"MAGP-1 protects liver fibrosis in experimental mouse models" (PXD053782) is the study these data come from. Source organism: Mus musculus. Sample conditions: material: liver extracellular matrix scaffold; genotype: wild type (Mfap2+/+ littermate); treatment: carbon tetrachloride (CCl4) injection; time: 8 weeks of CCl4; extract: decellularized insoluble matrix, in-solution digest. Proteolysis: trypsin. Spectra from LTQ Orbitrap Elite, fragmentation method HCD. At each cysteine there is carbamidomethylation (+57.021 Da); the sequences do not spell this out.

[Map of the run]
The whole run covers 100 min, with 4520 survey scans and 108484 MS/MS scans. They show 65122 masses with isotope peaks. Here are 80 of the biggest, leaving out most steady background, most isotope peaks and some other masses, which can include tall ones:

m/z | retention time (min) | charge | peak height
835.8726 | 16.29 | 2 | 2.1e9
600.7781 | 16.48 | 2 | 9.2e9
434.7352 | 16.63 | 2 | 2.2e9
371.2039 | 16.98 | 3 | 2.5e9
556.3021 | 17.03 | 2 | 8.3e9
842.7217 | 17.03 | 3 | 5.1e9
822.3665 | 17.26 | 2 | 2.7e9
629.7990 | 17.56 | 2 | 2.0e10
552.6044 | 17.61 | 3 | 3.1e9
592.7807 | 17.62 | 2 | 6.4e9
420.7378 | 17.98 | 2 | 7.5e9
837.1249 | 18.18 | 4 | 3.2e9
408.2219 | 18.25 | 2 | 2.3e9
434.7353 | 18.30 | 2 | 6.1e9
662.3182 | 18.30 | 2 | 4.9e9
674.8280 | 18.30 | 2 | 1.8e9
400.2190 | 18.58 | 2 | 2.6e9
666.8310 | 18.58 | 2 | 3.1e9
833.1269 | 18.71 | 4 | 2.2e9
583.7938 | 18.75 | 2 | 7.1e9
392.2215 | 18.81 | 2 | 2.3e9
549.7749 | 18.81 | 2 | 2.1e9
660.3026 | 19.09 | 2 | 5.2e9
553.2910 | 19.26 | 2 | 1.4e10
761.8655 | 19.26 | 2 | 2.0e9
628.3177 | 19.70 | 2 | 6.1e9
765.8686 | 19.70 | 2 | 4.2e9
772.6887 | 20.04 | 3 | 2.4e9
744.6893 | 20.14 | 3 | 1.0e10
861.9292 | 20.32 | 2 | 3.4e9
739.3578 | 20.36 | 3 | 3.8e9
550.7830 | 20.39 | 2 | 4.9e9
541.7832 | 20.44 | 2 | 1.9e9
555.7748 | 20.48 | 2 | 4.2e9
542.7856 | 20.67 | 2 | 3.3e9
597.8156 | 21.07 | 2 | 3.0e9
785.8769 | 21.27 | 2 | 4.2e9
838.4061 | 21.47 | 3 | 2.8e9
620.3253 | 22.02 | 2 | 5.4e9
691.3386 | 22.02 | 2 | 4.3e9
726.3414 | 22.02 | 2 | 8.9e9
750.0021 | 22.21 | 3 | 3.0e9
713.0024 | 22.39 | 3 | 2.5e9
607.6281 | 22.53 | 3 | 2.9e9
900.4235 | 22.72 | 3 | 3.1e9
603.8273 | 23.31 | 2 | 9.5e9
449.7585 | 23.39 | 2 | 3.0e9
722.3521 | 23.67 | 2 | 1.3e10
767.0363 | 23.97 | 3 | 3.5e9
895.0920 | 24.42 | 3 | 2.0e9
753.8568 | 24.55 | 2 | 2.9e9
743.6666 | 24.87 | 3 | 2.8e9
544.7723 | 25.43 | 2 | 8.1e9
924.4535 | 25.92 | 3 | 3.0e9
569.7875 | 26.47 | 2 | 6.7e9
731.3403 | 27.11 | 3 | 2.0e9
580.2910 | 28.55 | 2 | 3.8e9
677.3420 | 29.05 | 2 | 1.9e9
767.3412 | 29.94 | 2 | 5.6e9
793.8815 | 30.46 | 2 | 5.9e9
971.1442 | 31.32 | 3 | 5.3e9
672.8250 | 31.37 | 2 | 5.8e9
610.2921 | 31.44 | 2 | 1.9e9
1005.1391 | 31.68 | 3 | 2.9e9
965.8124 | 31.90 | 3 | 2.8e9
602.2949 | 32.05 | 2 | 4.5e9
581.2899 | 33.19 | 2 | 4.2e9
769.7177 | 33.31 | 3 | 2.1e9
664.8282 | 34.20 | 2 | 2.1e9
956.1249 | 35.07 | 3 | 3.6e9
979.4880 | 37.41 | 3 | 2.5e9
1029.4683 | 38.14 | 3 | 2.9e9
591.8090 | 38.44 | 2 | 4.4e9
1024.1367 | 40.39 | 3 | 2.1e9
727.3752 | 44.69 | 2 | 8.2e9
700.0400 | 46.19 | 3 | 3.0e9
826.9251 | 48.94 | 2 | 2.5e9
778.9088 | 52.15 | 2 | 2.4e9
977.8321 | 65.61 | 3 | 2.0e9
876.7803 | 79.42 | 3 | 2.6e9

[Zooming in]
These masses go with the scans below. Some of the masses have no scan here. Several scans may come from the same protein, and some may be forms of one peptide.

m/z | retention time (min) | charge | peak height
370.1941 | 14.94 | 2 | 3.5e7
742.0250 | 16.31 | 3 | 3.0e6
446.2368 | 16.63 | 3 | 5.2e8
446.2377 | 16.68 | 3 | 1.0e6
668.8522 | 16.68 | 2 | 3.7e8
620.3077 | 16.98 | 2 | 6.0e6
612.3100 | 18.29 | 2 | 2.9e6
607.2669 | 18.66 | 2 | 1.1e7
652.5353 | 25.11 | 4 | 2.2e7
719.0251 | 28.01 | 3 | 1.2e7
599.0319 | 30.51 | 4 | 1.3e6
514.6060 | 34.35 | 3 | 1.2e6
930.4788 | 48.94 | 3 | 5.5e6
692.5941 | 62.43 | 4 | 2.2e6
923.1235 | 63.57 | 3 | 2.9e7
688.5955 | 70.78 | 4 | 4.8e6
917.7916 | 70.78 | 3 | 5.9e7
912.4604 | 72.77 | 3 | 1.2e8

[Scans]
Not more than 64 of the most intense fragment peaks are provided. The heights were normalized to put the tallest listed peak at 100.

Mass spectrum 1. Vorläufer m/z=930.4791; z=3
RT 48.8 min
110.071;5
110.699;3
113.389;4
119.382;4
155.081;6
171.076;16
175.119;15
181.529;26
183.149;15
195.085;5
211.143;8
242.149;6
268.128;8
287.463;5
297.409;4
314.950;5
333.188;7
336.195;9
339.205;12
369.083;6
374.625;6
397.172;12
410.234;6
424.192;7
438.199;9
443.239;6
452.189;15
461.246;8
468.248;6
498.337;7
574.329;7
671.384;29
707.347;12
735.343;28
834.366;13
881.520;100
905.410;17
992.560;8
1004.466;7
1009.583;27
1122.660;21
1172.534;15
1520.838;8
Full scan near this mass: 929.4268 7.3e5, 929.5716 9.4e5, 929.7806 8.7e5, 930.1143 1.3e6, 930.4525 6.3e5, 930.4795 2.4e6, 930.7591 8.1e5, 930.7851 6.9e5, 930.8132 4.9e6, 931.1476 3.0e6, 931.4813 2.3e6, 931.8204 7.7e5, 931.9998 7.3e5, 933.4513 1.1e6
Rank 1: GEAGHP(ox)GLP(ox)GPP(ox)GPP(ox)GEVIQPLPIQASR
Assignment confidence: very low, 35%
Other possibilities: none of these [medium, 65%]
From: Collagen alpha-1(V) chain (Col5a1, O88207), if the peptide is right
Annotated peaks:
110.071;5 Imm-H
110.699;3 ?
113.389;4 ?
119.382;4 ?
155.081;6 internal GP
171.076;16 internal P(ox)G
175.119;15 y1
181.529;26 ?
183.149;15 internal PL-CO
195.085;5 ?
211.143;8 internal PL
242.149;6 internal IQ
268.128;8 internal P(ox)GP
287.463;5 ?
297.409;4 ?
314.950;5 ?
333.188;7 y3
336.195;9 y6^2+
339.205;12 internal IQP
369.083;6 ?
374.625;6 ?
397.172;12 internal PP(ox)GE
410.234;6 ?
424.192;7 a5
438.199;9 internal P(ox)GPP(ox)G
443.239;6 y4-H2O
452.189;15 b5
461.246;8 y4
468.248;6 ?
498.337;7 ?
574.329;7 y5
671.384;29 y6
707.347;12 a8
735.343;28 b8
834.366;13 ?
881.520;100 y8
905.410;17 b10
992.560;8 y9-NH3
1004.466;7 ?
1009.583;27 y9
1122.660;21 y10
1172.534;15 b13
1520.838;8 y14

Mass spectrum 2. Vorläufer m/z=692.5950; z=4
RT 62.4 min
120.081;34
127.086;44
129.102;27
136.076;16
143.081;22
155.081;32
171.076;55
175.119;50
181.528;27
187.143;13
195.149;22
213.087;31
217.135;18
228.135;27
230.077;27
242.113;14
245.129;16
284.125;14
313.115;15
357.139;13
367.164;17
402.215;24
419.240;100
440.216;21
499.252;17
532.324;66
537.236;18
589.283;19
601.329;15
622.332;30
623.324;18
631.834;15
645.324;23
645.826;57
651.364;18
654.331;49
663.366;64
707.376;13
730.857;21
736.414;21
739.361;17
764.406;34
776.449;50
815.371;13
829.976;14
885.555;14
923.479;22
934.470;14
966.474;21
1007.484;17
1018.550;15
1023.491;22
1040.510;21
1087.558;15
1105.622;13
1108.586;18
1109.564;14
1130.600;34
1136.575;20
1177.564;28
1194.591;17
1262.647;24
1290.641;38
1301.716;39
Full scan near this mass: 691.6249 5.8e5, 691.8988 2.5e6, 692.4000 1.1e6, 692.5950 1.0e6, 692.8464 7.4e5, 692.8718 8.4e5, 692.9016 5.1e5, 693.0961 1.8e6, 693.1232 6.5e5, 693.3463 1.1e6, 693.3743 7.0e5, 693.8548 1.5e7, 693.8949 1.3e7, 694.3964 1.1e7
Rank 1: GPP(ox)GRP(ox)GLP(ox)GADGLP(ox)GP(ox)P(ox)GTM(ox)LMLPFR
Assignment confidence: low, 60%
Other possibilities: GP(ox)P(ox)GRPGLP(ox)GADGLP(ox)GP(ox)P(ox)GTM(ox)LMLPFR [very low, 5%]; GP(ox)PGRP(ox)GLP(ox)GADGLP(ox)GP(ox)P(ox)GTM(ox)LMLPFR [very low, 5%]; none of these [very low, 30%]
The doubt is over which residue is modified.
From: Collagen alpha-1(V) chain (Col5a1, O88207) (or a close relative), if the peptide is right
Annotated peaks (best match):
120.081;34 Imm-F
127.086;44 a2
129.102;27 ?
136.076;16 ?
143.081;22 internal P(ox)G-CO
155.081;32 b2
171.076;55 internal P(ox)G
175.119;50 y1
181.528;27 ?
187.143;13 ?
195.149;22 ?
213.087;31 ?
217.135;18 internal PF-CO
228.135;27 ?
230.077;27 ?
242.113;14 internal P(ox)GA
245.129;16 internal PF
284.125;14 internal P(ox)GP(ox)
313.115;15 ?
357.139;13 internal P(ox)GAD
367.164;17 ?
402.215;24 y3-NH3
419.240;100 y3
440.216;21 ?
499.252;17 ?
532.324;66 y4
537.236;18 ?
589.283;19 b13^2+
601.329;15 ?
622.332;30 y11-CH4SO^2+
623.324;18 ?
631.834;15 ?
645.324;23 y11-H2O^2+
645.826;57 b14^2+
651.364;18 ?
654.331;49 y11^2+
663.366;64 y5
707.376;13 ?
730.857;21 b16^2+
736.414;21 a8
739.361;17 y13^2+
764.406;34 b8
776.449;50 y6
815.371;13 ?
829.976;14 ?
885.555;14 ?
923.479;22 y7
934.470;14 b10
966.474;21 ?
1007.484;17 ?
1018.550;15 ?
1023.491;22 ?
1040.510;21 ?
1087.558;15 ?
1105.622;13 ?
1108.586;18 ?
1109.564;14 ?
1130.600;34 y10-CH4SO
1136.575;20 ?
1177.564;28 b13
1194.591;17 y10
1262.647;24 a14
1290.641;38 b14
1301.716;39 ?

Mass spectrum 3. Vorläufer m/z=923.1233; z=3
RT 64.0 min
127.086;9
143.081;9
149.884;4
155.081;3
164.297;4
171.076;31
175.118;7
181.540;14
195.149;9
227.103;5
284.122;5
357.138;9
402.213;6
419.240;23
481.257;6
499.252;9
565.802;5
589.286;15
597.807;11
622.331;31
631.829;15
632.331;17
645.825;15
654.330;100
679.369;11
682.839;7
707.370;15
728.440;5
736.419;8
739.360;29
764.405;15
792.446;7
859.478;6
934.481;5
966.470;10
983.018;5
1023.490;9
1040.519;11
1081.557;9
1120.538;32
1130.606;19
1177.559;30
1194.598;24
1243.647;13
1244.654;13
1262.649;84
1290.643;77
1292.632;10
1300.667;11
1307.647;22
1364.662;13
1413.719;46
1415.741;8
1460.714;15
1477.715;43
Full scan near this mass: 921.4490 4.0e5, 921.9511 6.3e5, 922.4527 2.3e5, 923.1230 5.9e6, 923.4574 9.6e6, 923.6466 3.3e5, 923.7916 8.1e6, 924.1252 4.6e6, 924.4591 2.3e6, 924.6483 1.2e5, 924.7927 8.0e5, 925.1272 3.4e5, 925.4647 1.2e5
Rank 1: GPP(ox)GRP(ox)GLP(ox)GADGLP(ox)GP(ox)P(ox)GTMLM(ox)LPFR
Assignment confidence: low, 40%
Other possibilities: GP(ox)PGRP(ox)GLP(ox)GADGLP(ox)GP(ox)P(ox)GTMLM(ox)LPFR [very low, 20%]; GP(ox)P(ox)GRPGLP(ox)GADGLP(ox)GP(ox)P(ox)GTMLM(ox)LPFR [very low, 5%]; none of these [very low, 35%]
The doubt is over which residue is modified.
From: Collagen alpha-1(V) chain (Col5a1, O88207) (or a close relative), if the peptide is right
Annotated peaks (best match):
127.086;9 a2
143.081;9 internal P(ox)G-CO
149.884;4 ?
155.081;3 b2
164.297;4 ?
171.076;31 internal P(ox)G
175.118;7 y1
181.540;14 ?
195.149;9 ?
227.103;5 internal P(ox)P(ox)
284.122;5 internal P(ox)GP(ox)
357.138;9 internal P(ox)GAD
402.213;6 y3-NH3
419.240;23 y3
481.257;6 b5
499.252;9 ?
565.802;5 y10-CH4SO^2+
589.286;15 b13^2+
597.807;11 y10^2+
622.331;31 y11-CH4SO^2+
631.829;15 ?
632.331;17 ?
645.825;15 b14^2+
654.330;100 y11^2+
679.369;11 y5
682.839;7 y12^2+
707.370;15 ?
728.440;5 ?
736.419;8 ?
739.360;29 y13^2+
764.405;15 b8
792.446;7 y6
859.478;6 ?
934.481;5 b10
966.470;10 ?
983.018;5 ?
1023.490;9 ?
1040.519;11 ?
1081.557;9 y9
1120.538;32 b12
1130.606;19 y10-CH4SO
1177.559;30 b13
1194.598;24 y10
1243.647;13 y11-CH4SO
1244.654;13 y11-CH4SO 13C
1262.649;84 a14
1290.643;77 b14
1292.632;10 ?
1300.667;11 y12-CH4SO
1307.647;22 y11
1364.662;13 y12
1413.719;46 y13-CH4SO
1415.741;8 ?
1460.714;15 b16
1477.715;43 y13

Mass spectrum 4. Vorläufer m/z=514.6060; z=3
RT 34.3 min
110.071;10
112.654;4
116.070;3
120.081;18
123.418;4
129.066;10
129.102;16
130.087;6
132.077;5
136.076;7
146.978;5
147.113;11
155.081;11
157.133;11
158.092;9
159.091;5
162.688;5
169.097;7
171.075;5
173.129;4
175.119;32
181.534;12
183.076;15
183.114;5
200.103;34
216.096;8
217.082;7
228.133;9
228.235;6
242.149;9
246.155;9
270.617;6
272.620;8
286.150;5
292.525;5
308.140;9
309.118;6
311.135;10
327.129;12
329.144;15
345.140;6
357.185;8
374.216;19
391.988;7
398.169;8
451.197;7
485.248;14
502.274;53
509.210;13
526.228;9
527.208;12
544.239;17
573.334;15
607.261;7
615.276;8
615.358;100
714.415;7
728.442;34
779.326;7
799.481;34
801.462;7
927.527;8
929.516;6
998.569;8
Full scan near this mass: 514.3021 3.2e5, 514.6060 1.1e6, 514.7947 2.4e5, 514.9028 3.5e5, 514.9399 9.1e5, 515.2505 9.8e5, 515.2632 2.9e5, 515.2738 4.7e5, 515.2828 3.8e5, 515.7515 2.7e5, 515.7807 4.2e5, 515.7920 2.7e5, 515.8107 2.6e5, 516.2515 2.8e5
Rank 1: AQESQAQAILQQAR
Assignment confidence: high, 99%
Other possibilities: none
From: Collagen alpha-1(V) chain (Col5a1, O88207)
Annotated peaks:
110.071;10 ?
112.654;4 ?
116.070;3 ?
120.081;18 ?
123.418;4 ?
129.066;10 ?
129.102;16 ?
130.087;6 ?
132.077;5 ?
136.076;7 ?
146.978;5 ?
147.113;11 ?
155.081;11 ?
157.133;11 ?
158.092;9 y1-NH3
159.091;5 ?
162.688;5 ?
169.097;7 ?
171.075;5 ?
173.129;4 ?
175.119;32 y1
181.534;12 ?
183.076;15 b2-NH3
183.114;5 ?
200.103;34 b2
216.096;8 internal SQ
217.082;7 internal ES
228.133;9 ?
228.235;6 ?
242.149;9 internal LQ
246.155;9 y2
270.617;6 ?
272.620;8 ?
286.150;5 ?
292.525;5 ?
308.140;9 ?
309.118;6 ?
311.135;10 b3-H2O
327.129;12 internal QES-H2O
329.144;15 b3
345.140;6 internal QES
357.185;8 y3-NH3
374.216;19 y3
391.988;7 ?
398.169;8 b4-H2O
451.197;7 ?
485.248;14 y4-NH3
502.274;53 y4
509.210;13 ?
526.228;9 b5-H2O
527.208;12 b5-NH3
544.239;17 b5
573.334;15 ?
607.261;7 ?
615.276;8 b6
615.358;100 y5
714.415;7 ?
728.442;34 y6
779.326;7 ?
799.481;34 y7
801.462;7 ?
927.527;8 y8
929.516;6 ?
998.569;8 y9

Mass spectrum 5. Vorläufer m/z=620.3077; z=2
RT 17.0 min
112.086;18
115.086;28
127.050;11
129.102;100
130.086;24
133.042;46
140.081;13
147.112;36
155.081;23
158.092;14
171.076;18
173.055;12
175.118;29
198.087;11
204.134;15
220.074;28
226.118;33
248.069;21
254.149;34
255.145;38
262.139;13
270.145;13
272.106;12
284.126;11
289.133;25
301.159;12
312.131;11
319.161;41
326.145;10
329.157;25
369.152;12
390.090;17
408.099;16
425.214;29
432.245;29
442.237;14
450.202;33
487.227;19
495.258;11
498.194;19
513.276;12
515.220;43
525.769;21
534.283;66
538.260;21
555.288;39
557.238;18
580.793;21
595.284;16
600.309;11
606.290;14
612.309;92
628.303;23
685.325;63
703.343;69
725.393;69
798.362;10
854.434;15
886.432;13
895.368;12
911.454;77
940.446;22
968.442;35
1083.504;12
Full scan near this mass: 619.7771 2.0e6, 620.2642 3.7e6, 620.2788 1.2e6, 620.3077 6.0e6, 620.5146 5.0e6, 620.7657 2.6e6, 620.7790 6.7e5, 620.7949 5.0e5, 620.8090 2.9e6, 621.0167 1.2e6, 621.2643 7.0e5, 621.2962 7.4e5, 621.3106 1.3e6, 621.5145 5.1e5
Rank 1: GDRGEIGP(ox)P(ox)GPR
Assignment confidence: medium, 75%
Other possibilities: none of these [very low, 25%]
From: Collagen alpha-1(V) chain (Col5a1, O88207), if the peptide is right
Annotated peaks:
112.086;18 Imm-R-NH3
115.086;28 ?
127.050;11 ?
129.102;100 ?
130.086;24 ?
133.042;46 ?
140.081;13 ?
147.112;36 ?
155.081;23 internal GP
158.092;14 y1-NH3
171.076;18 internal GP(ox)
173.055;12 b2
175.118;29 y1
198.087;11 ?
204.134;15 ?
220.074;28 ?
226.118;33 ?
248.069;21 ?
254.149;34 ?
255.145;38 y2-NH3
262.139;13 ?
270.145;13 ?
272.106;12 ?
284.126;11 ?
289.133;25 ?
301.159;12 a3
312.131;11 b3-NH3
319.161;41 ?
326.145;10 ?
329.157;25 b3
369.152;12 b4-NH3
390.090;17 ?
408.099;16 ?
425.214;29 y4-NH3
432.245;29 ?
442.237;14 y4
450.202;33 ?
487.227;19 a5
495.258;11 ?
498.194;19 b5-NH3
513.276;12 ?
515.220;43 b5
525.769;21 y10-NH3^2+
534.283;66 y10^2+
538.260;21 y5-NH3
555.288;39 y5
557.238;18 ?
580.793;21 ?
595.284;16 y6-NH3
600.309;11 a6
606.290;14 ?
612.309;92 y6
628.303;23 b6
685.325;63 b7
703.343;69 ?
725.393;69 y7
798.362;10 ?
854.434;15 y8
886.432;13 ?
895.368;12 ?
911.454;77 y9
940.446;22 a10
968.442;35 b10
1083.504;12 ?

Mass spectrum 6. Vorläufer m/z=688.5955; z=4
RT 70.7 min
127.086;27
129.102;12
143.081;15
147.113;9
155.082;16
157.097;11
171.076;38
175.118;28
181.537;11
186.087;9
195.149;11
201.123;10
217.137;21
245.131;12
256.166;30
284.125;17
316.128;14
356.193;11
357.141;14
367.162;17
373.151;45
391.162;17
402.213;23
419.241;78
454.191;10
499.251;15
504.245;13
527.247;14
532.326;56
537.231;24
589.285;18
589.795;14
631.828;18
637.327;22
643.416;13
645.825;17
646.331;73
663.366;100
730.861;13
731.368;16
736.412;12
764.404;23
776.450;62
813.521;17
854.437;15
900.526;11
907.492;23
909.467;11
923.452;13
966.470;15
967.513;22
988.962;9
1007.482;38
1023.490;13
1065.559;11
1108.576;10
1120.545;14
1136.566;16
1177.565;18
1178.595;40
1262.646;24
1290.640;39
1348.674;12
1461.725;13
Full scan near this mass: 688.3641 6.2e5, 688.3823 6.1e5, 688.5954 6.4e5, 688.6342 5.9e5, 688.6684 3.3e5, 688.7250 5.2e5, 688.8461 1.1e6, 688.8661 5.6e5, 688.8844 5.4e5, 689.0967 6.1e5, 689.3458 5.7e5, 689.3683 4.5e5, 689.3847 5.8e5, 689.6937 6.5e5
Rank 1: GPP(ox)GRP(ox)GLP(ox)GADGLP(ox)GP(ox)P(ox)GTMLMLPFR
Assignment confidence: low, 60%
Other possibilities: GP(ox)P(ox)GRPGLP(ox)GADGLP(ox)GP(ox)P(ox)GTMLMLPFR [very low, 5%]; GP(ox)PGRP(ox)GLP(ox)GADGLP(ox)GP(ox)P(ox)GTMLMLPFR [very low, 5%]; none of these [very low, 30%]
The doubt is over which residue is modified.
From: Collagen alpha-1(V) chain (Col5a1, O88207) (or a close relative), if the peptide is right
Annotated peaks (best match):
127.086;27 a2
129.102;12 ?
143.081;15 internal P(ox)G-CO
147.113;9 ?
155.082;16 b2
157.097;11 ?
171.076;38 internal P(ox)G
175.118;28 y1
181.537;11 ?
186.087;9 ?
195.149;11 ?
201.123;10 ?
217.137;21 internal ML-CO
245.131;12 internal ML
256.166;30 ?
284.125;17 internal P(ox)GP(ox)
316.128;14 ?
356.193;11 ?
357.141;14 internal P(ox)GAD
367.162;17 ?
373.151;45 ?
391.162;17 ?
402.213;23 y3-NH3
419.241;78 y3
454.191;10 internal P(ox)GP(ox)P(ox)G
499.251;15 ?
504.245;13 ?
527.247;14 internal P(ox)GADGL
532.326;56 y4
537.231;24 ?
589.285;18 b13^2+
589.795;14 ?
631.828;18 ?
637.327;22 y11-H2O^2+
643.416;13 ?
645.825;17 b14^2+
646.331;73 y11^2+
663.366;100 y5
730.861;13 b16^2+
731.368;16 y13^2+
736.412;12 a8
764.404;23 b8
776.450;62 y6
813.521;17 ?
854.437;15 ?
900.526;11 ?
907.492;23 y7
909.467;11 ?
923.452;13 ?
966.470;15 ?
967.513;22 ?
988.962;9 ?
1007.482;38 ?
1023.490;13 ?
1065.559;11 y9
1108.576;10 ?
1120.545;14 b12
1136.566;16 ?
1177.565;18 b13
1178.595;40 y10
1262.646;24 a14
1290.640;39 b14
1348.674;12 y12
1461.725;13 y13

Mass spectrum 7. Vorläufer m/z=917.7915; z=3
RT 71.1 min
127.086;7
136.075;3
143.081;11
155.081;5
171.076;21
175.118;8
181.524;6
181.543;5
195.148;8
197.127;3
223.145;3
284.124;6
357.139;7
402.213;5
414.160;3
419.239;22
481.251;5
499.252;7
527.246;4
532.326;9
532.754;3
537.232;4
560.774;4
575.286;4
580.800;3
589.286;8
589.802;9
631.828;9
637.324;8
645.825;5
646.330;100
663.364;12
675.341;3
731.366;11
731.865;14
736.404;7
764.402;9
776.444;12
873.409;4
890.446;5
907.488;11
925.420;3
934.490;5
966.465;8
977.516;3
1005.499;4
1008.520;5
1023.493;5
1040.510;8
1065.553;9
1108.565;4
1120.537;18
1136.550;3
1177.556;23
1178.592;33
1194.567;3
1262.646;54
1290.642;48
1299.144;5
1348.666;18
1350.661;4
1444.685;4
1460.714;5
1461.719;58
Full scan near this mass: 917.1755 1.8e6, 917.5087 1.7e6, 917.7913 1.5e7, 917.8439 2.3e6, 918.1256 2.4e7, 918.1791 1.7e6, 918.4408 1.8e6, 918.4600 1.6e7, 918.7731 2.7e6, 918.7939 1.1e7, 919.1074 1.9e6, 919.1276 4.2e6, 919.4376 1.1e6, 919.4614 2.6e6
Rank 1: GPP(ox)GRP(ox)GLP(ox)GADGLP(ox)GP(ox)P(ox)GTMLMLPFR
Assignment confidence: medium, 75%
Other possibilities: none of these [very low, 25%]
From: Collagen alpha-1(V) chain (Col5a1, O88207) (or a close relative), if the peptide is right
Annotated peaks:
127.086;7 a2
136.075;3 ?
143.081;11 internal P(ox)G-CO
155.081;5 b2
171.076;21 internal P(ox)G
175.118;8 y1
181.524;6 ?
181.543;5 ?
195.148;8 ?
197.127;3 ?
223.145;3 ?
284.124;6 internal P(ox)GP(ox)
357.139;7 internal P(ox)GAD
402.213;5 y3-NH3
414.160;3 internal P(ox)GADG
419.239;22 y3
481.251;5 b5
499.252;7 ?
527.246;4 internal P(ox)GADGL
532.326;9 y4
532.754;3 ?
537.232;4 ?
560.774;4 b12^2+
575.286;4 ?
580.800;3 y10-H2O^2+
589.286;8 b13^2+
589.802;9 y10^2+
631.828;9 ?
637.324;8 ?
645.825;5 b14^2+
646.330;100 y11^2+
663.364;12 y5
675.341;3 ?
731.366;11 y13^2+
731.865;14 y13^2+ 13C
736.404;7 a8
764.402;9 b8
776.444;12 y6
873.409;4 ?
890.446;5 y7-NH3
907.488;11 y7
925.420;3 ?
934.490;5 ?
966.465;8 ?
977.516;3 a11
1005.499;4 b11
1008.520;5 y8
1023.493;5 ?
1040.510;8 ?
1065.553;9 y9
1108.565;4 ?
1120.537;18 b12
1136.550;3 ?
1177.556;23 b13
1178.592;33 y10
1194.567;3 ?
1262.646;54 a14
1290.642;48 b14
1299.144;5 y25^2+
1348.666;18 y12
1350.661;4 ?
1444.685;4 y13-NH3
1460.714;5 b16
1461.719;58 y13

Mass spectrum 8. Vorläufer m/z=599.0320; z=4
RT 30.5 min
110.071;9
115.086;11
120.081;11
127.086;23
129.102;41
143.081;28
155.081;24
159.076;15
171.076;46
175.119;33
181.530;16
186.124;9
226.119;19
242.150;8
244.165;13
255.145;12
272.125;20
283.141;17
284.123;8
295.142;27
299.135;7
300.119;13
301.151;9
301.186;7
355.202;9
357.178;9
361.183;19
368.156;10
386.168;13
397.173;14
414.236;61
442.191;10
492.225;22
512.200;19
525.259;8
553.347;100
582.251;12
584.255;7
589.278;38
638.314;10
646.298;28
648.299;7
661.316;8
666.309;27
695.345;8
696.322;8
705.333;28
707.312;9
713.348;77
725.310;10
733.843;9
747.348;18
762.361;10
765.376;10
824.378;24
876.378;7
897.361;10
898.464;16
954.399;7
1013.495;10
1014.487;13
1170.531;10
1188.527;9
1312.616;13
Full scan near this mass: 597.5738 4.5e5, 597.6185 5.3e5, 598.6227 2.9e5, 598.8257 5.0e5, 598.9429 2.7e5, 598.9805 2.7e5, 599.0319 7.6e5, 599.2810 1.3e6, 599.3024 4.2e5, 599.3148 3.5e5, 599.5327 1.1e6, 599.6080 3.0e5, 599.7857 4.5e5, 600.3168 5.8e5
Rank 1: TGP(ox)P(ox)GP(ox)P(ox)GVVGPQGPTGETGPMGER
Assignment confidence: medium, 75%
Other possibilities: none of these [very low, 25%]
From: Collagen alpha-1(V) chain (Col5a1, O88207), if the peptide is right
Annotated peaks:
110.071;9 ?
115.086;11 ?
120.081;11 ?
127.086;23 ?
129.102;41 ?
143.081;28 ?
155.081;24 ?
159.076;15 b2
171.076;46 ?
175.119;33 y1
181.530;16 ?
186.124;9 ?
226.119;19 ?
242.150;8 ?
244.165;13 ?
255.145;12 ?
272.125;20 b3
283.141;17 internal GPQ
284.123;8 internal GP(ox)P(ox)
295.142;27 y5^2+
299.135;7 ?
300.119;13 ?
301.151;9 ?
301.186;7 ?
355.202;9 ?
357.178;9 ?
361.183;19 y3
368.156;10 ?
386.168;13 ?
397.173;14 internal P(ox)P(ox)GP(ox)
414.236;61 ?
442.191;10 b5
492.225;22 y4
512.200;19 ?
525.259;8 ?
553.347;100 ?
582.251;12 ?
584.255;7 ?
589.278;38 y5
638.314;10 ?
646.298;28 y6
648.299;7 ?
661.316;8 ?
666.309;27 ?
695.345;8 ?
696.322;8 ?
705.333;28 ?
707.312;9 y14^2+
713.348;77 ?
725.310;10 b8
733.843;9 ?
747.348;18 y7
762.361;10 ?
765.376;10 ?
824.378;24 b9
876.378;7 y8
897.361;10 ?
898.464;16 ?
954.399;7 ?
1013.495;10 ?
1014.487;13 ?
1170.531;10 y12-H2O
1188.527;9 y12
1312.616;13 ?

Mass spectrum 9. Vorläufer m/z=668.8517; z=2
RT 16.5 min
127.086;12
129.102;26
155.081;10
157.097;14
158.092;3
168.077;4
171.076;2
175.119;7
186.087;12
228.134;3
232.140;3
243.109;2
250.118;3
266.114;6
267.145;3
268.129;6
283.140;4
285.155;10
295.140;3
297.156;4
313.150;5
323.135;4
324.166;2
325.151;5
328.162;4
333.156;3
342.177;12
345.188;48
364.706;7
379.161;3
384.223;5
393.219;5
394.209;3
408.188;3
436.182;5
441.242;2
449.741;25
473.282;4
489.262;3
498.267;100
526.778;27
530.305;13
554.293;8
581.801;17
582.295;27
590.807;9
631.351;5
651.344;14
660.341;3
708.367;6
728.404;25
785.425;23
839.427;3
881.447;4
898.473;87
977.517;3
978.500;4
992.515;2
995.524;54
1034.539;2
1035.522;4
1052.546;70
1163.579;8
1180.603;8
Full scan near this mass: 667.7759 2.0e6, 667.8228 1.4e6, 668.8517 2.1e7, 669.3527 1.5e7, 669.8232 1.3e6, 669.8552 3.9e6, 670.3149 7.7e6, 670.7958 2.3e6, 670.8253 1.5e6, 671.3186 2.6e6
Rank 1: GVQGPP(ox)GPTGKP(ox)GR
Assignment confidence: fairly high, 90%
Other possibilities: none
From: Collagen alpha-1(V) chain (Col5a1, O88207)
Annotated peaks:
127.086;12 internal GP-CO
129.102;26 a2
155.081;10 internal GP
157.097;14 b2
158.092;3 y1-NH3
168.077;4 ?
171.076;2 internal P(ox)G
175.119;7 y1
186.087;12 internal QG
228.134;3 internal VQ
232.140;3 y2
243.109;2 ?
250.118;3 ?
266.114;6 ?
267.145;3 b3-H2O
268.129;6 b3-NH3
283.140;4 internal QGP
285.155;10 b3
295.140;3 ?
297.156;4 ?
313.150;5 internal GPTG
323.135;4 ?
324.166;2 b4-H2O
325.151;5 b4-NH3
328.162;4 y3-NH3
333.156;3 ?
342.177;12 b4
345.188;48 y3
364.706;7 y7^2+
379.161;3 ?
384.223;5 internal PTGK
393.219;5 y8^2+
394.209;3 ?
408.188;3 ?
436.182;5 ?
441.242;2 ?
449.741;25 y9^2+
473.282;4 y4
489.262;3 y10-H2O^2+
498.267;100 y10^2+
526.778;27 y11^2+
530.305;13 y5
554.293;8 internal P(ox)GPTGK
581.801;17 b13^2+
582.295;27 y12-NH3^2+
590.807;9 y12^2+
631.351;5 y6
651.344;14 ?
660.341;3 prec-NH3^2+
708.367;6 ?
728.404;25 y7
785.425;23 y8
839.427;3 ?
881.447;4 y9-NH3
898.473;87 y9
977.517;3 y10-H2O
978.500;4 y10-NH3
992.515;2 b11
995.524;54 y10
1034.539;2 y11-H2O
1035.522;4 y11-NH3
1052.546;70 y11
1163.579;8 y12-NH3
1180.603;8 y12

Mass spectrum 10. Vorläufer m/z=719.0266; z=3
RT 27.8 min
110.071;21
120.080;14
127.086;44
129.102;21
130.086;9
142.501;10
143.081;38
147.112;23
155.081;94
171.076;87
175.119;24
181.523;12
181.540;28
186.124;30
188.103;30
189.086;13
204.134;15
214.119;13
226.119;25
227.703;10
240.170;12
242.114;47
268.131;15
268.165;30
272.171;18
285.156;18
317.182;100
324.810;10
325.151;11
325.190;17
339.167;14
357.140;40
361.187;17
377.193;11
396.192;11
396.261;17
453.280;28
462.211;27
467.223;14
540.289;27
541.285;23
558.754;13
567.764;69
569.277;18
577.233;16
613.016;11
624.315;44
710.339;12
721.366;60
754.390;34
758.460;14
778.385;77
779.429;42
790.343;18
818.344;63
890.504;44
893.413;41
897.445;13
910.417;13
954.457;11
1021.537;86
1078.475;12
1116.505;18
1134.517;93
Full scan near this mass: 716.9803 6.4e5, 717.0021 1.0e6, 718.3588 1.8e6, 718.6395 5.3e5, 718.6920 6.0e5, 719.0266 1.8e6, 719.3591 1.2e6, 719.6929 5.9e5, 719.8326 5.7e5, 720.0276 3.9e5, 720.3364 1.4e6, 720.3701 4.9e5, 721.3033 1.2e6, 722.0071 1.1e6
Rank 1: GPLGKP(ox)GLPGMP(ox)GADGPP(ox)GHP(ox)GK
Assignment confidence: very low, 35%
Other possibilities: GPLGKPGLP(ox)GMP(ox)GADGPP(ox)GHP(ox)GK [very low, 35%]; none of these [very low, 30%]
The doubt is over which residue is modified.
From: Collagen alpha-1(V) chain (Col5a1, O88207), if the peptide is right
Annotated peaks (best match):
110.071;21 Imm-H
120.080;14 ?
127.086;44 a2
129.102;21 y1-H2O
130.086;9 y1-NH3
142.501;10 ?
143.081;38 internal P(ox)G-CO
147.112;23 y1
155.081;94 b2
171.076;87 internal P(ox)G
175.119;24 ?
181.523;12 ?
181.540;28 ?
186.124;30 y2-H2O
188.103;30 ?
189.086;13 ?
204.134;15 y2
214.119;13 ?
226.119;25 ?
227.703;10 ?
240.170;12 a3
242.114;47 internal P(ox)GA
268.131;15 internal GPP(ox)
268.165;30 b3
272.171;18 ?
285.156;18 ?
317.182;100 y3
324.810;10 ?
325.151;11 internal GPP(ox)G
325.190;17 b4
339.167;14 ?
357.140;40 internal P(ox)GAD
361.187;17 y7^2+
377.193;11 ?
396.192;11 ?
396.261;17 internal PLGK
453.280;28 b5
462.211;27 ?
467.223;14 ?
540.289;27 ?
541.285;23 ?
558.754;13 y12-H2O^2+
567.764;69 y12^2+
569.277;18 internal P(ox)GLPGM
577.233;16 ?
613.016;11 ?
624.315;44 y6
710.339;12 ?
721.366;60 y7
754.390;34 ?
758.460;14 ?
778.385;77 y8
779.429;42 ?
790.343;18 ?
818.344;63 ?
890.504;44 b10
893.413;41 y9
897.445;13 ?
910.417;13 ?
954.457;11 ?
1021.537;86 b11
1078.475;12 ?
1116.505;18 y12-H2O
1134.517;93 y12

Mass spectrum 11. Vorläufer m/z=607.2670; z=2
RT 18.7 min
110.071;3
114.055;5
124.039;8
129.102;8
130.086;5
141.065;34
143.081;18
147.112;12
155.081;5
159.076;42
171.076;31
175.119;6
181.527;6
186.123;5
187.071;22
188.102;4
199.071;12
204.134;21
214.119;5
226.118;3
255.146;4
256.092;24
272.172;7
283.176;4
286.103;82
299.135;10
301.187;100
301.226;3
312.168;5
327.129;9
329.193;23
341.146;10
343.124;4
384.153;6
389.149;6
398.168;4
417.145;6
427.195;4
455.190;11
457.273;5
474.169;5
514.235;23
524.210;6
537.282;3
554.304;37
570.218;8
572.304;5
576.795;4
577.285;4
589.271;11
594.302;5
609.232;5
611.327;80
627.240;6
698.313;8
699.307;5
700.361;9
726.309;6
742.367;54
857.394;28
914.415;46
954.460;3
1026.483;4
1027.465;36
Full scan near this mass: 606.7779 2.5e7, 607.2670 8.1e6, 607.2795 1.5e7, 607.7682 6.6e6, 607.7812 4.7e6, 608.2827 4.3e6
Rank 1: GEP(ox)GDMGPQGPR
Assignment confidence: high, 99%
Other possibilities: none
From: Collagen alpha-1(V) chain (Col5a1, O88207)
Annotated peaks:
110.071;3 ?
114.055;5 ?
124.039;8 ?
129.102;8 ?
130.086;5 ?
141.065;34 ?
143.081;18 internal P(ox)G-CO
147.112;12 ?
155.081;5 internal GP
159.076;42 a2
171.076;31 internal P(ox)G
175.119;6 y1
181.527;6 ?
186.123;5 ?
187.071;22 b2
188.102;4 ?
199.071;12 ?
204.134;21 ?
214.119;5 ?
226.118;3 internal PQ
255.146;4 y2-NH3
256.092;24 ?
272.172;7 y2
283.176;4 ?
286.103;82 internal P(ox)GD
299.135;10 ?
301.187;100 ?
301.226;3 ?
312.168;5 y3-NH3
327.129;9 ?
329.193;23 y3
341.146;10 ?
343.124;4 ?
384.153;6 ?
389.149;6 ?
398.168;4 ?
417.145;6 internal P(ox)GDM
427.195;4 ?
455.190;11 ?
457.273;5 ?
474.169;5 internal P(ox)GDMG
514.235;23 y10^2+
524.210;6 ?
537.282;3 y5-NH3
554.304;37 y5
570.218;8 ?
572.304;5 ?
576.795;4 ?
577.285;4 ?
589.271;11 ?
594.302;5 y6-NH3
609.232;5 ?
611.327;80 y6
627.240;6 ?
698.313;8 ?
699.307;5 ?
700.361;9 ?
726.309;6 ?
742.367;54 y7
857.394;28 y8
914.415;46 y9
954.460;3 ?
1026.483;4 ?
1027.465;36 y10

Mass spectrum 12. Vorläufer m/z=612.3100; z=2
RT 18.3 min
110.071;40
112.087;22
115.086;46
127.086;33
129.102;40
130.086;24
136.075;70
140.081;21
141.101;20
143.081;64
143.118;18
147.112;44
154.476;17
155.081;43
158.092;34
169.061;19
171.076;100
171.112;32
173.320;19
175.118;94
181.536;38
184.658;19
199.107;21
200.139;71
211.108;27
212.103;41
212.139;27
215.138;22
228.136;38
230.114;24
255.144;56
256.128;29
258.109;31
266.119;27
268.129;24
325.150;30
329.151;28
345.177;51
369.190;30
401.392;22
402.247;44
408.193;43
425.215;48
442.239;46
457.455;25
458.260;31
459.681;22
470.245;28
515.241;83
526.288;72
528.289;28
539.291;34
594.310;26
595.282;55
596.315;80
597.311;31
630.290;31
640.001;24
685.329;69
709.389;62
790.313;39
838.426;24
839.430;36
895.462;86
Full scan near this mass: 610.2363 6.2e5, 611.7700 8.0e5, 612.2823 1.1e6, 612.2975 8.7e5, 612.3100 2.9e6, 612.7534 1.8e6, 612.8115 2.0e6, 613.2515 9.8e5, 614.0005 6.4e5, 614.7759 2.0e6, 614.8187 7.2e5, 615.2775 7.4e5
Rank 1: GDRGEIGPP(ox)GPR
Assignment confidence: medium, 70%
Other possibilities: none of these [very low, 30%]
From: Collagen alpha-1(V) chain (Col5a1, O88207), if the peptide is right
Annotated peaks:
110.071;40 ?
112.087;22 Imm-R-NH3
115.086;46 ?
127.086;33 ?
129.102;40 ?
130.086;24 ?
136.075;70 ?
140.081;21 ?
141.101;20 ?
143.081;64 ?
143.118;18 ?
147.112;44 ?
154.476;17 ?
155.081;43 ?
158.092;34 y1-NH3
169.061;19 ?
171.076;100 ?
171.112;32 ?
173.320;19 ?
175.118;94 y1
181.536;38 ?
184.658;19 ?
199.107;21 ?
200.139;71 ?
211.108;27 ?
212.103;41 ?
212.139;27 ?
215.138;22 ?
228.136;38 ?
230.114;24 ?
255.144;56 y2-NH3
256.128;29 ?
258.109;31 ?
266.119;27 ?
268.129;24 internal GPP(ox)
325.150;30 internal GPP(ox)G
329.151;28 b3
345.177;51 ?
369.190;30 ?
401.392;22 ?
402.247;44 ?
408.193;43 ?
425.215;48 y4-NH3
442.239;46 y4
457.455;25 ?
458.260;31 ?
459.681;22 ?
470.245;28 ?
515.241;83 ?
526.288;72 y10^2+
528.289;28 ?
539.291;34 y5
594.310;26 ?
595.282;55 ?
596.315;80 y6
597.311;31 ?
630.290;31 ?
640.001;24 ?
685.329;69 b7
709.389;62 y7
790.313;39 ?
838.426;24 y8
839.430;36 ?
895.462;86 y9

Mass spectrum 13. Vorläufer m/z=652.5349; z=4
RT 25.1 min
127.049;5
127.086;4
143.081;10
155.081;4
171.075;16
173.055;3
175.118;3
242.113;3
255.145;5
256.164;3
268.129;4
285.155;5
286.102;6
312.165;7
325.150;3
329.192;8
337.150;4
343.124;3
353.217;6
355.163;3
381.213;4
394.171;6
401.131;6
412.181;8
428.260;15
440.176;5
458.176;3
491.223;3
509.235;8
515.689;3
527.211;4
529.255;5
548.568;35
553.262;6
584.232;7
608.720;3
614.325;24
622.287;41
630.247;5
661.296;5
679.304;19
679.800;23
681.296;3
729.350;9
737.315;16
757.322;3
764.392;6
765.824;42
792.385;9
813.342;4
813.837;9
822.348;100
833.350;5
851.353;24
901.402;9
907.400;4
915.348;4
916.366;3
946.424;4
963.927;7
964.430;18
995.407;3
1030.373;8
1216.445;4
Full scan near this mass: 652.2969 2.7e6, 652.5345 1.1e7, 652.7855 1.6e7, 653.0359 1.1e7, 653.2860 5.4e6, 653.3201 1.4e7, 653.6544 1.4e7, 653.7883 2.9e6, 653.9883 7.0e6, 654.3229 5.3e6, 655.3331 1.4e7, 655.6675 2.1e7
Rank 1: GDP(ox)GPSGPP(ox)GIP(ox)GDDGERGDDGEVGPR
Assignment confidence: medium, 75%
Other possibilities: none of these [very low, 25%]
From: Collagen alpha-1(V) chain (Col5a1, O88207), if the peptide is right
Annotated peaks:
127.049;5 ?
127.086;4 internal GP-CO
143.081;10 internal P(ox)G-CO
155.081;4 internal GP
171.075;16 internal P(ox)G
173.055;3 b2
175.118;3 y1
242.113;3 internal GPS
255.145;5 y2-NH3
256.164;3 ?
268.129;4 internal P(ox)GP
285.155;5 ?
286.102;6 b3
312.165;7 y3-NH3
325.150;3 internal GPP(ox)G
329.192;8 y3
337.150;4 ?
343.124;3 b4
353.217;6 ?
355.163;3 internal P(ox)GPS
381.213;4 internal PP(ox)GI
394.171;6 ?
401.131;6 internal P(ox)GDD
412.181;8 a5
428.260;15 y4
440.176;5 b5
458.176;3 ?
491.223;3 ?
509.235;8 internal P(ox)GPSGP
515.689;3 ?
527.211;4 b6
529.255;5 y10^2+
548.568;35 y16^3+
553.262;6 ?
584.232;7 b7
608.720;3 ?
614.325;24 y6
622.287;41 y12^2+
630.247;5 ?
661.296;5 ?
679.304;19 ?
679.800;23 y13^2+
681.296;3 ?
729.350;9 y7
737.315;16 y14^2+
757.322;3 ?
764.392;6 ?
765.824;42 y15^2+
792.385;9 ?
813.342;4 y16-H2O^2+
813.837;9 y16-NH3^2+
822.348;100 y16^2+
833.350;5 b10-H2O
851.353;24 b10
901.402;9 y9
907.400;4 y18^2+
915.348;4 ?
916.366;3 ?
946.424;4 b11-H2O
963.927;7 y19^2+
964.430;18 b11
995.407;3 ?
1030.373;8 ?
1216.445;4 ?

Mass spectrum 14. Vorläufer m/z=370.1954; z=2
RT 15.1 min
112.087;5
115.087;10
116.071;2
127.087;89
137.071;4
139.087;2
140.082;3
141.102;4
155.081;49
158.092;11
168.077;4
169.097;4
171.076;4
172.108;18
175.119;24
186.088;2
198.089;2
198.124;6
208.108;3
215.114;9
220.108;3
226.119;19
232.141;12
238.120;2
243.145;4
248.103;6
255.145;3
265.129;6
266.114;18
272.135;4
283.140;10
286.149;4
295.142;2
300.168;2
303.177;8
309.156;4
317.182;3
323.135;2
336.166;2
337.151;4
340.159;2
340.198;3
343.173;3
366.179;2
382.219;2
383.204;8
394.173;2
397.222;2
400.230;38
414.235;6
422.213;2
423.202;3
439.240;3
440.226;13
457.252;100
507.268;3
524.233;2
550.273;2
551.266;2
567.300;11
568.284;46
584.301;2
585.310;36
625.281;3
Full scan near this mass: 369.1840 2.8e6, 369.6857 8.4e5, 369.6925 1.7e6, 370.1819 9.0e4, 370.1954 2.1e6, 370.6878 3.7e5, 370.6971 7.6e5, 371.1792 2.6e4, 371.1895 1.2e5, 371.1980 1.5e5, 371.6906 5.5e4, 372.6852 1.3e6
Rank 1: GPQGPAGR
Assignment confidence: high, 99%
Other possibilities: none
From: Collagen alpha-1(V) chain (Col5a1, O88207) (or a close relative)
Annotated peaks:
112.087;5 Imm-R-NH3
115.087;10 ?
116.071;2 ?
127.087;89 a2
137.071;4 b2-H2O
139.087;2 ?
140.082;3 ?
141.102;4 internal PA-CO
155.081;49 b2
158.092;11 y1-NH3
168.077;4 ?
169.097;4 internal PA
171.076;4 ?
172.108;18 ?
175.119;24 y1
186.088;2 internal QG
198.089;2 ?
198.124;6 internal PQ-CO
208.108;3 ?
215.114;9 y2-NH3
220.108;3 ?
226.119;19 internal PQ
232.141;12 y2
238.120;2 ?
243.145;4 ?
248.103;6 ?
255.145;3 a3
265.129;6 b3-H2O
266.114;18 b3-NH3
272.135;4 ?
283.140;10 b3
286.149;4 y3-NH3
295.142;2 ?
300.168;2 ?
303.177;8 y3
309.156;4 ?
317.182;3 ?
323.135;2 b4-NH3
336.166;2 ?
337.151;4 ?
340.159;2 b4
340.198;3 ?
343.173;3 ?
366.179;2 ?
382.219;2 y4-H2O
383.204;8 y4-NH3
394.173;2 ?
397.222;2 ?
400.230;38 y4
414.235;6 ?
422.213;2 ?
423.202;3 ?
439.240;3 ?
440.226;13 y5-NH3
457.252;100 y5
507.268;3 ?
524.233;2 ?
550.273;2 ?
551.266;2 ?
567.300;11 ?
568.284;46 y6-NH3
584.301;2 ?
585.310;36 y6
625.281;3 ?

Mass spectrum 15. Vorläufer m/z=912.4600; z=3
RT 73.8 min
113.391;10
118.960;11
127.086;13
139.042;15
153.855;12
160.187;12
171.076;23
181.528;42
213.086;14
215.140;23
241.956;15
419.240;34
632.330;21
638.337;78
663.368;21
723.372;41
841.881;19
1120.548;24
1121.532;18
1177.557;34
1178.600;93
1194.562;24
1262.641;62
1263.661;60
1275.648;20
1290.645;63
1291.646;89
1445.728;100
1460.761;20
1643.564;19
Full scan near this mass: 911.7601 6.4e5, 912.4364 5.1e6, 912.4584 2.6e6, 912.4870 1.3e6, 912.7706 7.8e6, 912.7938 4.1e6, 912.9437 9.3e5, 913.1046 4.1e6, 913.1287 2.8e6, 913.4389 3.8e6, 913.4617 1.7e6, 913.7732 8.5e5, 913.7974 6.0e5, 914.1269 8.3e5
Rank 1: not identified

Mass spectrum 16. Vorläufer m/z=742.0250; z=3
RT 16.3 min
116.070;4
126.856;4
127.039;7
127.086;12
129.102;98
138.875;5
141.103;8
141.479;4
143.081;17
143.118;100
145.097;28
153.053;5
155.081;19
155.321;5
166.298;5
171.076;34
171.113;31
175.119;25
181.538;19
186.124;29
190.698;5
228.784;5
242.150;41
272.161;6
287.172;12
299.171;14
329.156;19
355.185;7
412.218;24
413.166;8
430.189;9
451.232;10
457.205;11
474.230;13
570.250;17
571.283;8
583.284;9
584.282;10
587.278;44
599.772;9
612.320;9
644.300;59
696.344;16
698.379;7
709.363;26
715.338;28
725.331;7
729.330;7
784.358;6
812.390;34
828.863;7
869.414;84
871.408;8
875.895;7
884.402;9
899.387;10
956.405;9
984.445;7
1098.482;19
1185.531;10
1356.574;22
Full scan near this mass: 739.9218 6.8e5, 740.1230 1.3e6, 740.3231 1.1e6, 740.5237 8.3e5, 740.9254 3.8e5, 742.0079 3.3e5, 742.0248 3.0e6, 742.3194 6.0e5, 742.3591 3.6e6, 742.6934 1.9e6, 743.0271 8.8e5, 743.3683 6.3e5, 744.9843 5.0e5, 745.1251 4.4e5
Rank 1: GITGKP(ox)GP(ox)KGNSGGDGPAGP(ox)P(ox)GER
Assignment confidence: low, 60%
Other possibilities: none of these [low, 40%]
From: Collagen alpha-1(V) chain (Col5a1, O88207), if the peptide is right
Annotated peaks:
116.070;4 ?
126.856;4 ?
127.039;7 ?
127.086;12 internal GP-CO
129.102;98 ?
138.875;5 ?
141.103;8 ?
141.479;4 ?
143.081;17 internal P(ox)G-CO
143.118;100 a2
145.097;28 ?
153.053;5 ?
155.081;19 internal GP
155.321;5 ?
166.298;5 ?
171.076;34 internal P(ox)G
171.113;31 b2
175.119;25 y1
181.538;19 ?
186.124;29 internal GK
190.698;5 ?
228.784;5 ?
242.150;41 internal KP(ox)
272.161;6 b3
287.172;12 internal TGK
299.171;14 internal GKP(ox)
329.156;19 ?
355.185;7 ?
412.218;24 internal KP(ox)GP(ox)
413.166;8 internal P(ox)P(ox)GE
430.189;9 ?
451.232;10 ?
457.205;11 y4-NH3
474.230;13 y4
570.250;17 y5-NH3
571.283;8 ?
583.284;9 internal P(ox)GP(ox)KGN
584.282;10 ?
587.278;44 y5
599.772;9 ?
612.320;9 ?
644.300;59 y6
696.344;16 ?
698.379;7 ?
709.363;26 ?
715.338;28 y7
725.331;7 ?
729.330;7 ?
784.358;6 ?
812.390;34 y8
828.863;7 ?
869.414;84 y9
871.408;8 ?
875.895;7 y19-NH3^2+
884.402;9 y19^2+
899.387;10 ?
956.405;9 ?
984.445;7 y10
1098.482;19 y12
1185.531;10 ?
1356.574;22 y15

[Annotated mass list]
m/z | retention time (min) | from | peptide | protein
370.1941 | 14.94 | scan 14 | GPQGPAGR | Col5a1 (or a close relative)
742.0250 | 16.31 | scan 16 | GITGKP(ox)GP(ox)KGNSGGDGPAGP(ox)P(ox)GER (uncertain) | Col5a1, if the peptide is right
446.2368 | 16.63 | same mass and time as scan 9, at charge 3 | GVQGPP(ox)GPTGKP(ox)GR | Col5a1
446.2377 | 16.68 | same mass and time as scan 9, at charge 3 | GVQGPP(ox)GPTGKP(ox)GR | Col5a1
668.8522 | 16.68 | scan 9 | GVQGPP(ox)GPTGKP(ox)GR | Col5a1
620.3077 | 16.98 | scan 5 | GDRGEIGP(ox)P(ox)GPR (uncertain) | Col5a1, if the peptide is right
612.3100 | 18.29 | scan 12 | GDRGEIGPP(ox)GPR (uncertain) | Col5a1, if the peptide is right
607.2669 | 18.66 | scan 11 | GEP(ox)GDMGPQGPR | Col5a1
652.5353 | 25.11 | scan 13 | GDP(ox)GPSGPP(ox)GIP(ox)GDDGERGDDGEVGPR (uncertain) | Col5a1, if the peptide is right
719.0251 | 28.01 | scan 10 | GPLGKP(ox)GLPGMP(ox)GADGPP(ox)GHP(ox)GK (only a guess) | Col5a1, if the peptide is right
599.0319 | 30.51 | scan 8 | TGP(ox)P(ox)GP(ox)P(ox)GVVGPQGPTGETGPMGER (uncertain) | Col5a1, if the peptide is right
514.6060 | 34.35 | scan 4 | AQESQAQAILQQAR | Col5a1
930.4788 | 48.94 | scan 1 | GEAGHP(ox)GLP(ox)GPP(ox)GPP(ox)GEVIQPLPIQASR (only a guess) | Col5a1, if the peptide is right
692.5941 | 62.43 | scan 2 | GPP(ox)GRP(ox)GLP(ox)GADGLP(ox)GP(ox)P(ox)GTM(ox)LMLPFR (uncertain) | Col5a1 (or a close relative), if the peptide is right
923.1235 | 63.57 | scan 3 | GPP(ox)GRP(ox)GLP(ox)GADGLP(ox)GP(ox)P(ox)GTMLM(ox)LPFR (only a guess) | Col5a1 (or a close relative), if the peptide is right
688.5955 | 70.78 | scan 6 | GPP(ox)GRP(ox)GLP(ox)GADGLP(ox)GP(ox)P(ox)GTMLMLPFR (uncertain) | Col5a1 (or a close relative), if the peptide is right
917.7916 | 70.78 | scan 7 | GPP(ox)GRP(ox)GLP(ox)GADGLP(ox)GP(ox)P(ox)GTMLMLPFR (uncertain) | Col5a1 (or a close relative), if the peptide is right
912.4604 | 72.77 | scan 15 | no label | -

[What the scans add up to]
- Scans 4, 9, 11 and 14: 4 peptides of Collagen alpha-1(V) chain (Col5a1, O88207). These scans cover residues 541-554, 583-608 and 1126-1133 of its 1838 residues. 1 of the peptides could also come from a close relative. Scans 1, 2, 3, 5, 6, 7, 8, 10, 12, 13 and 16 may belong here too.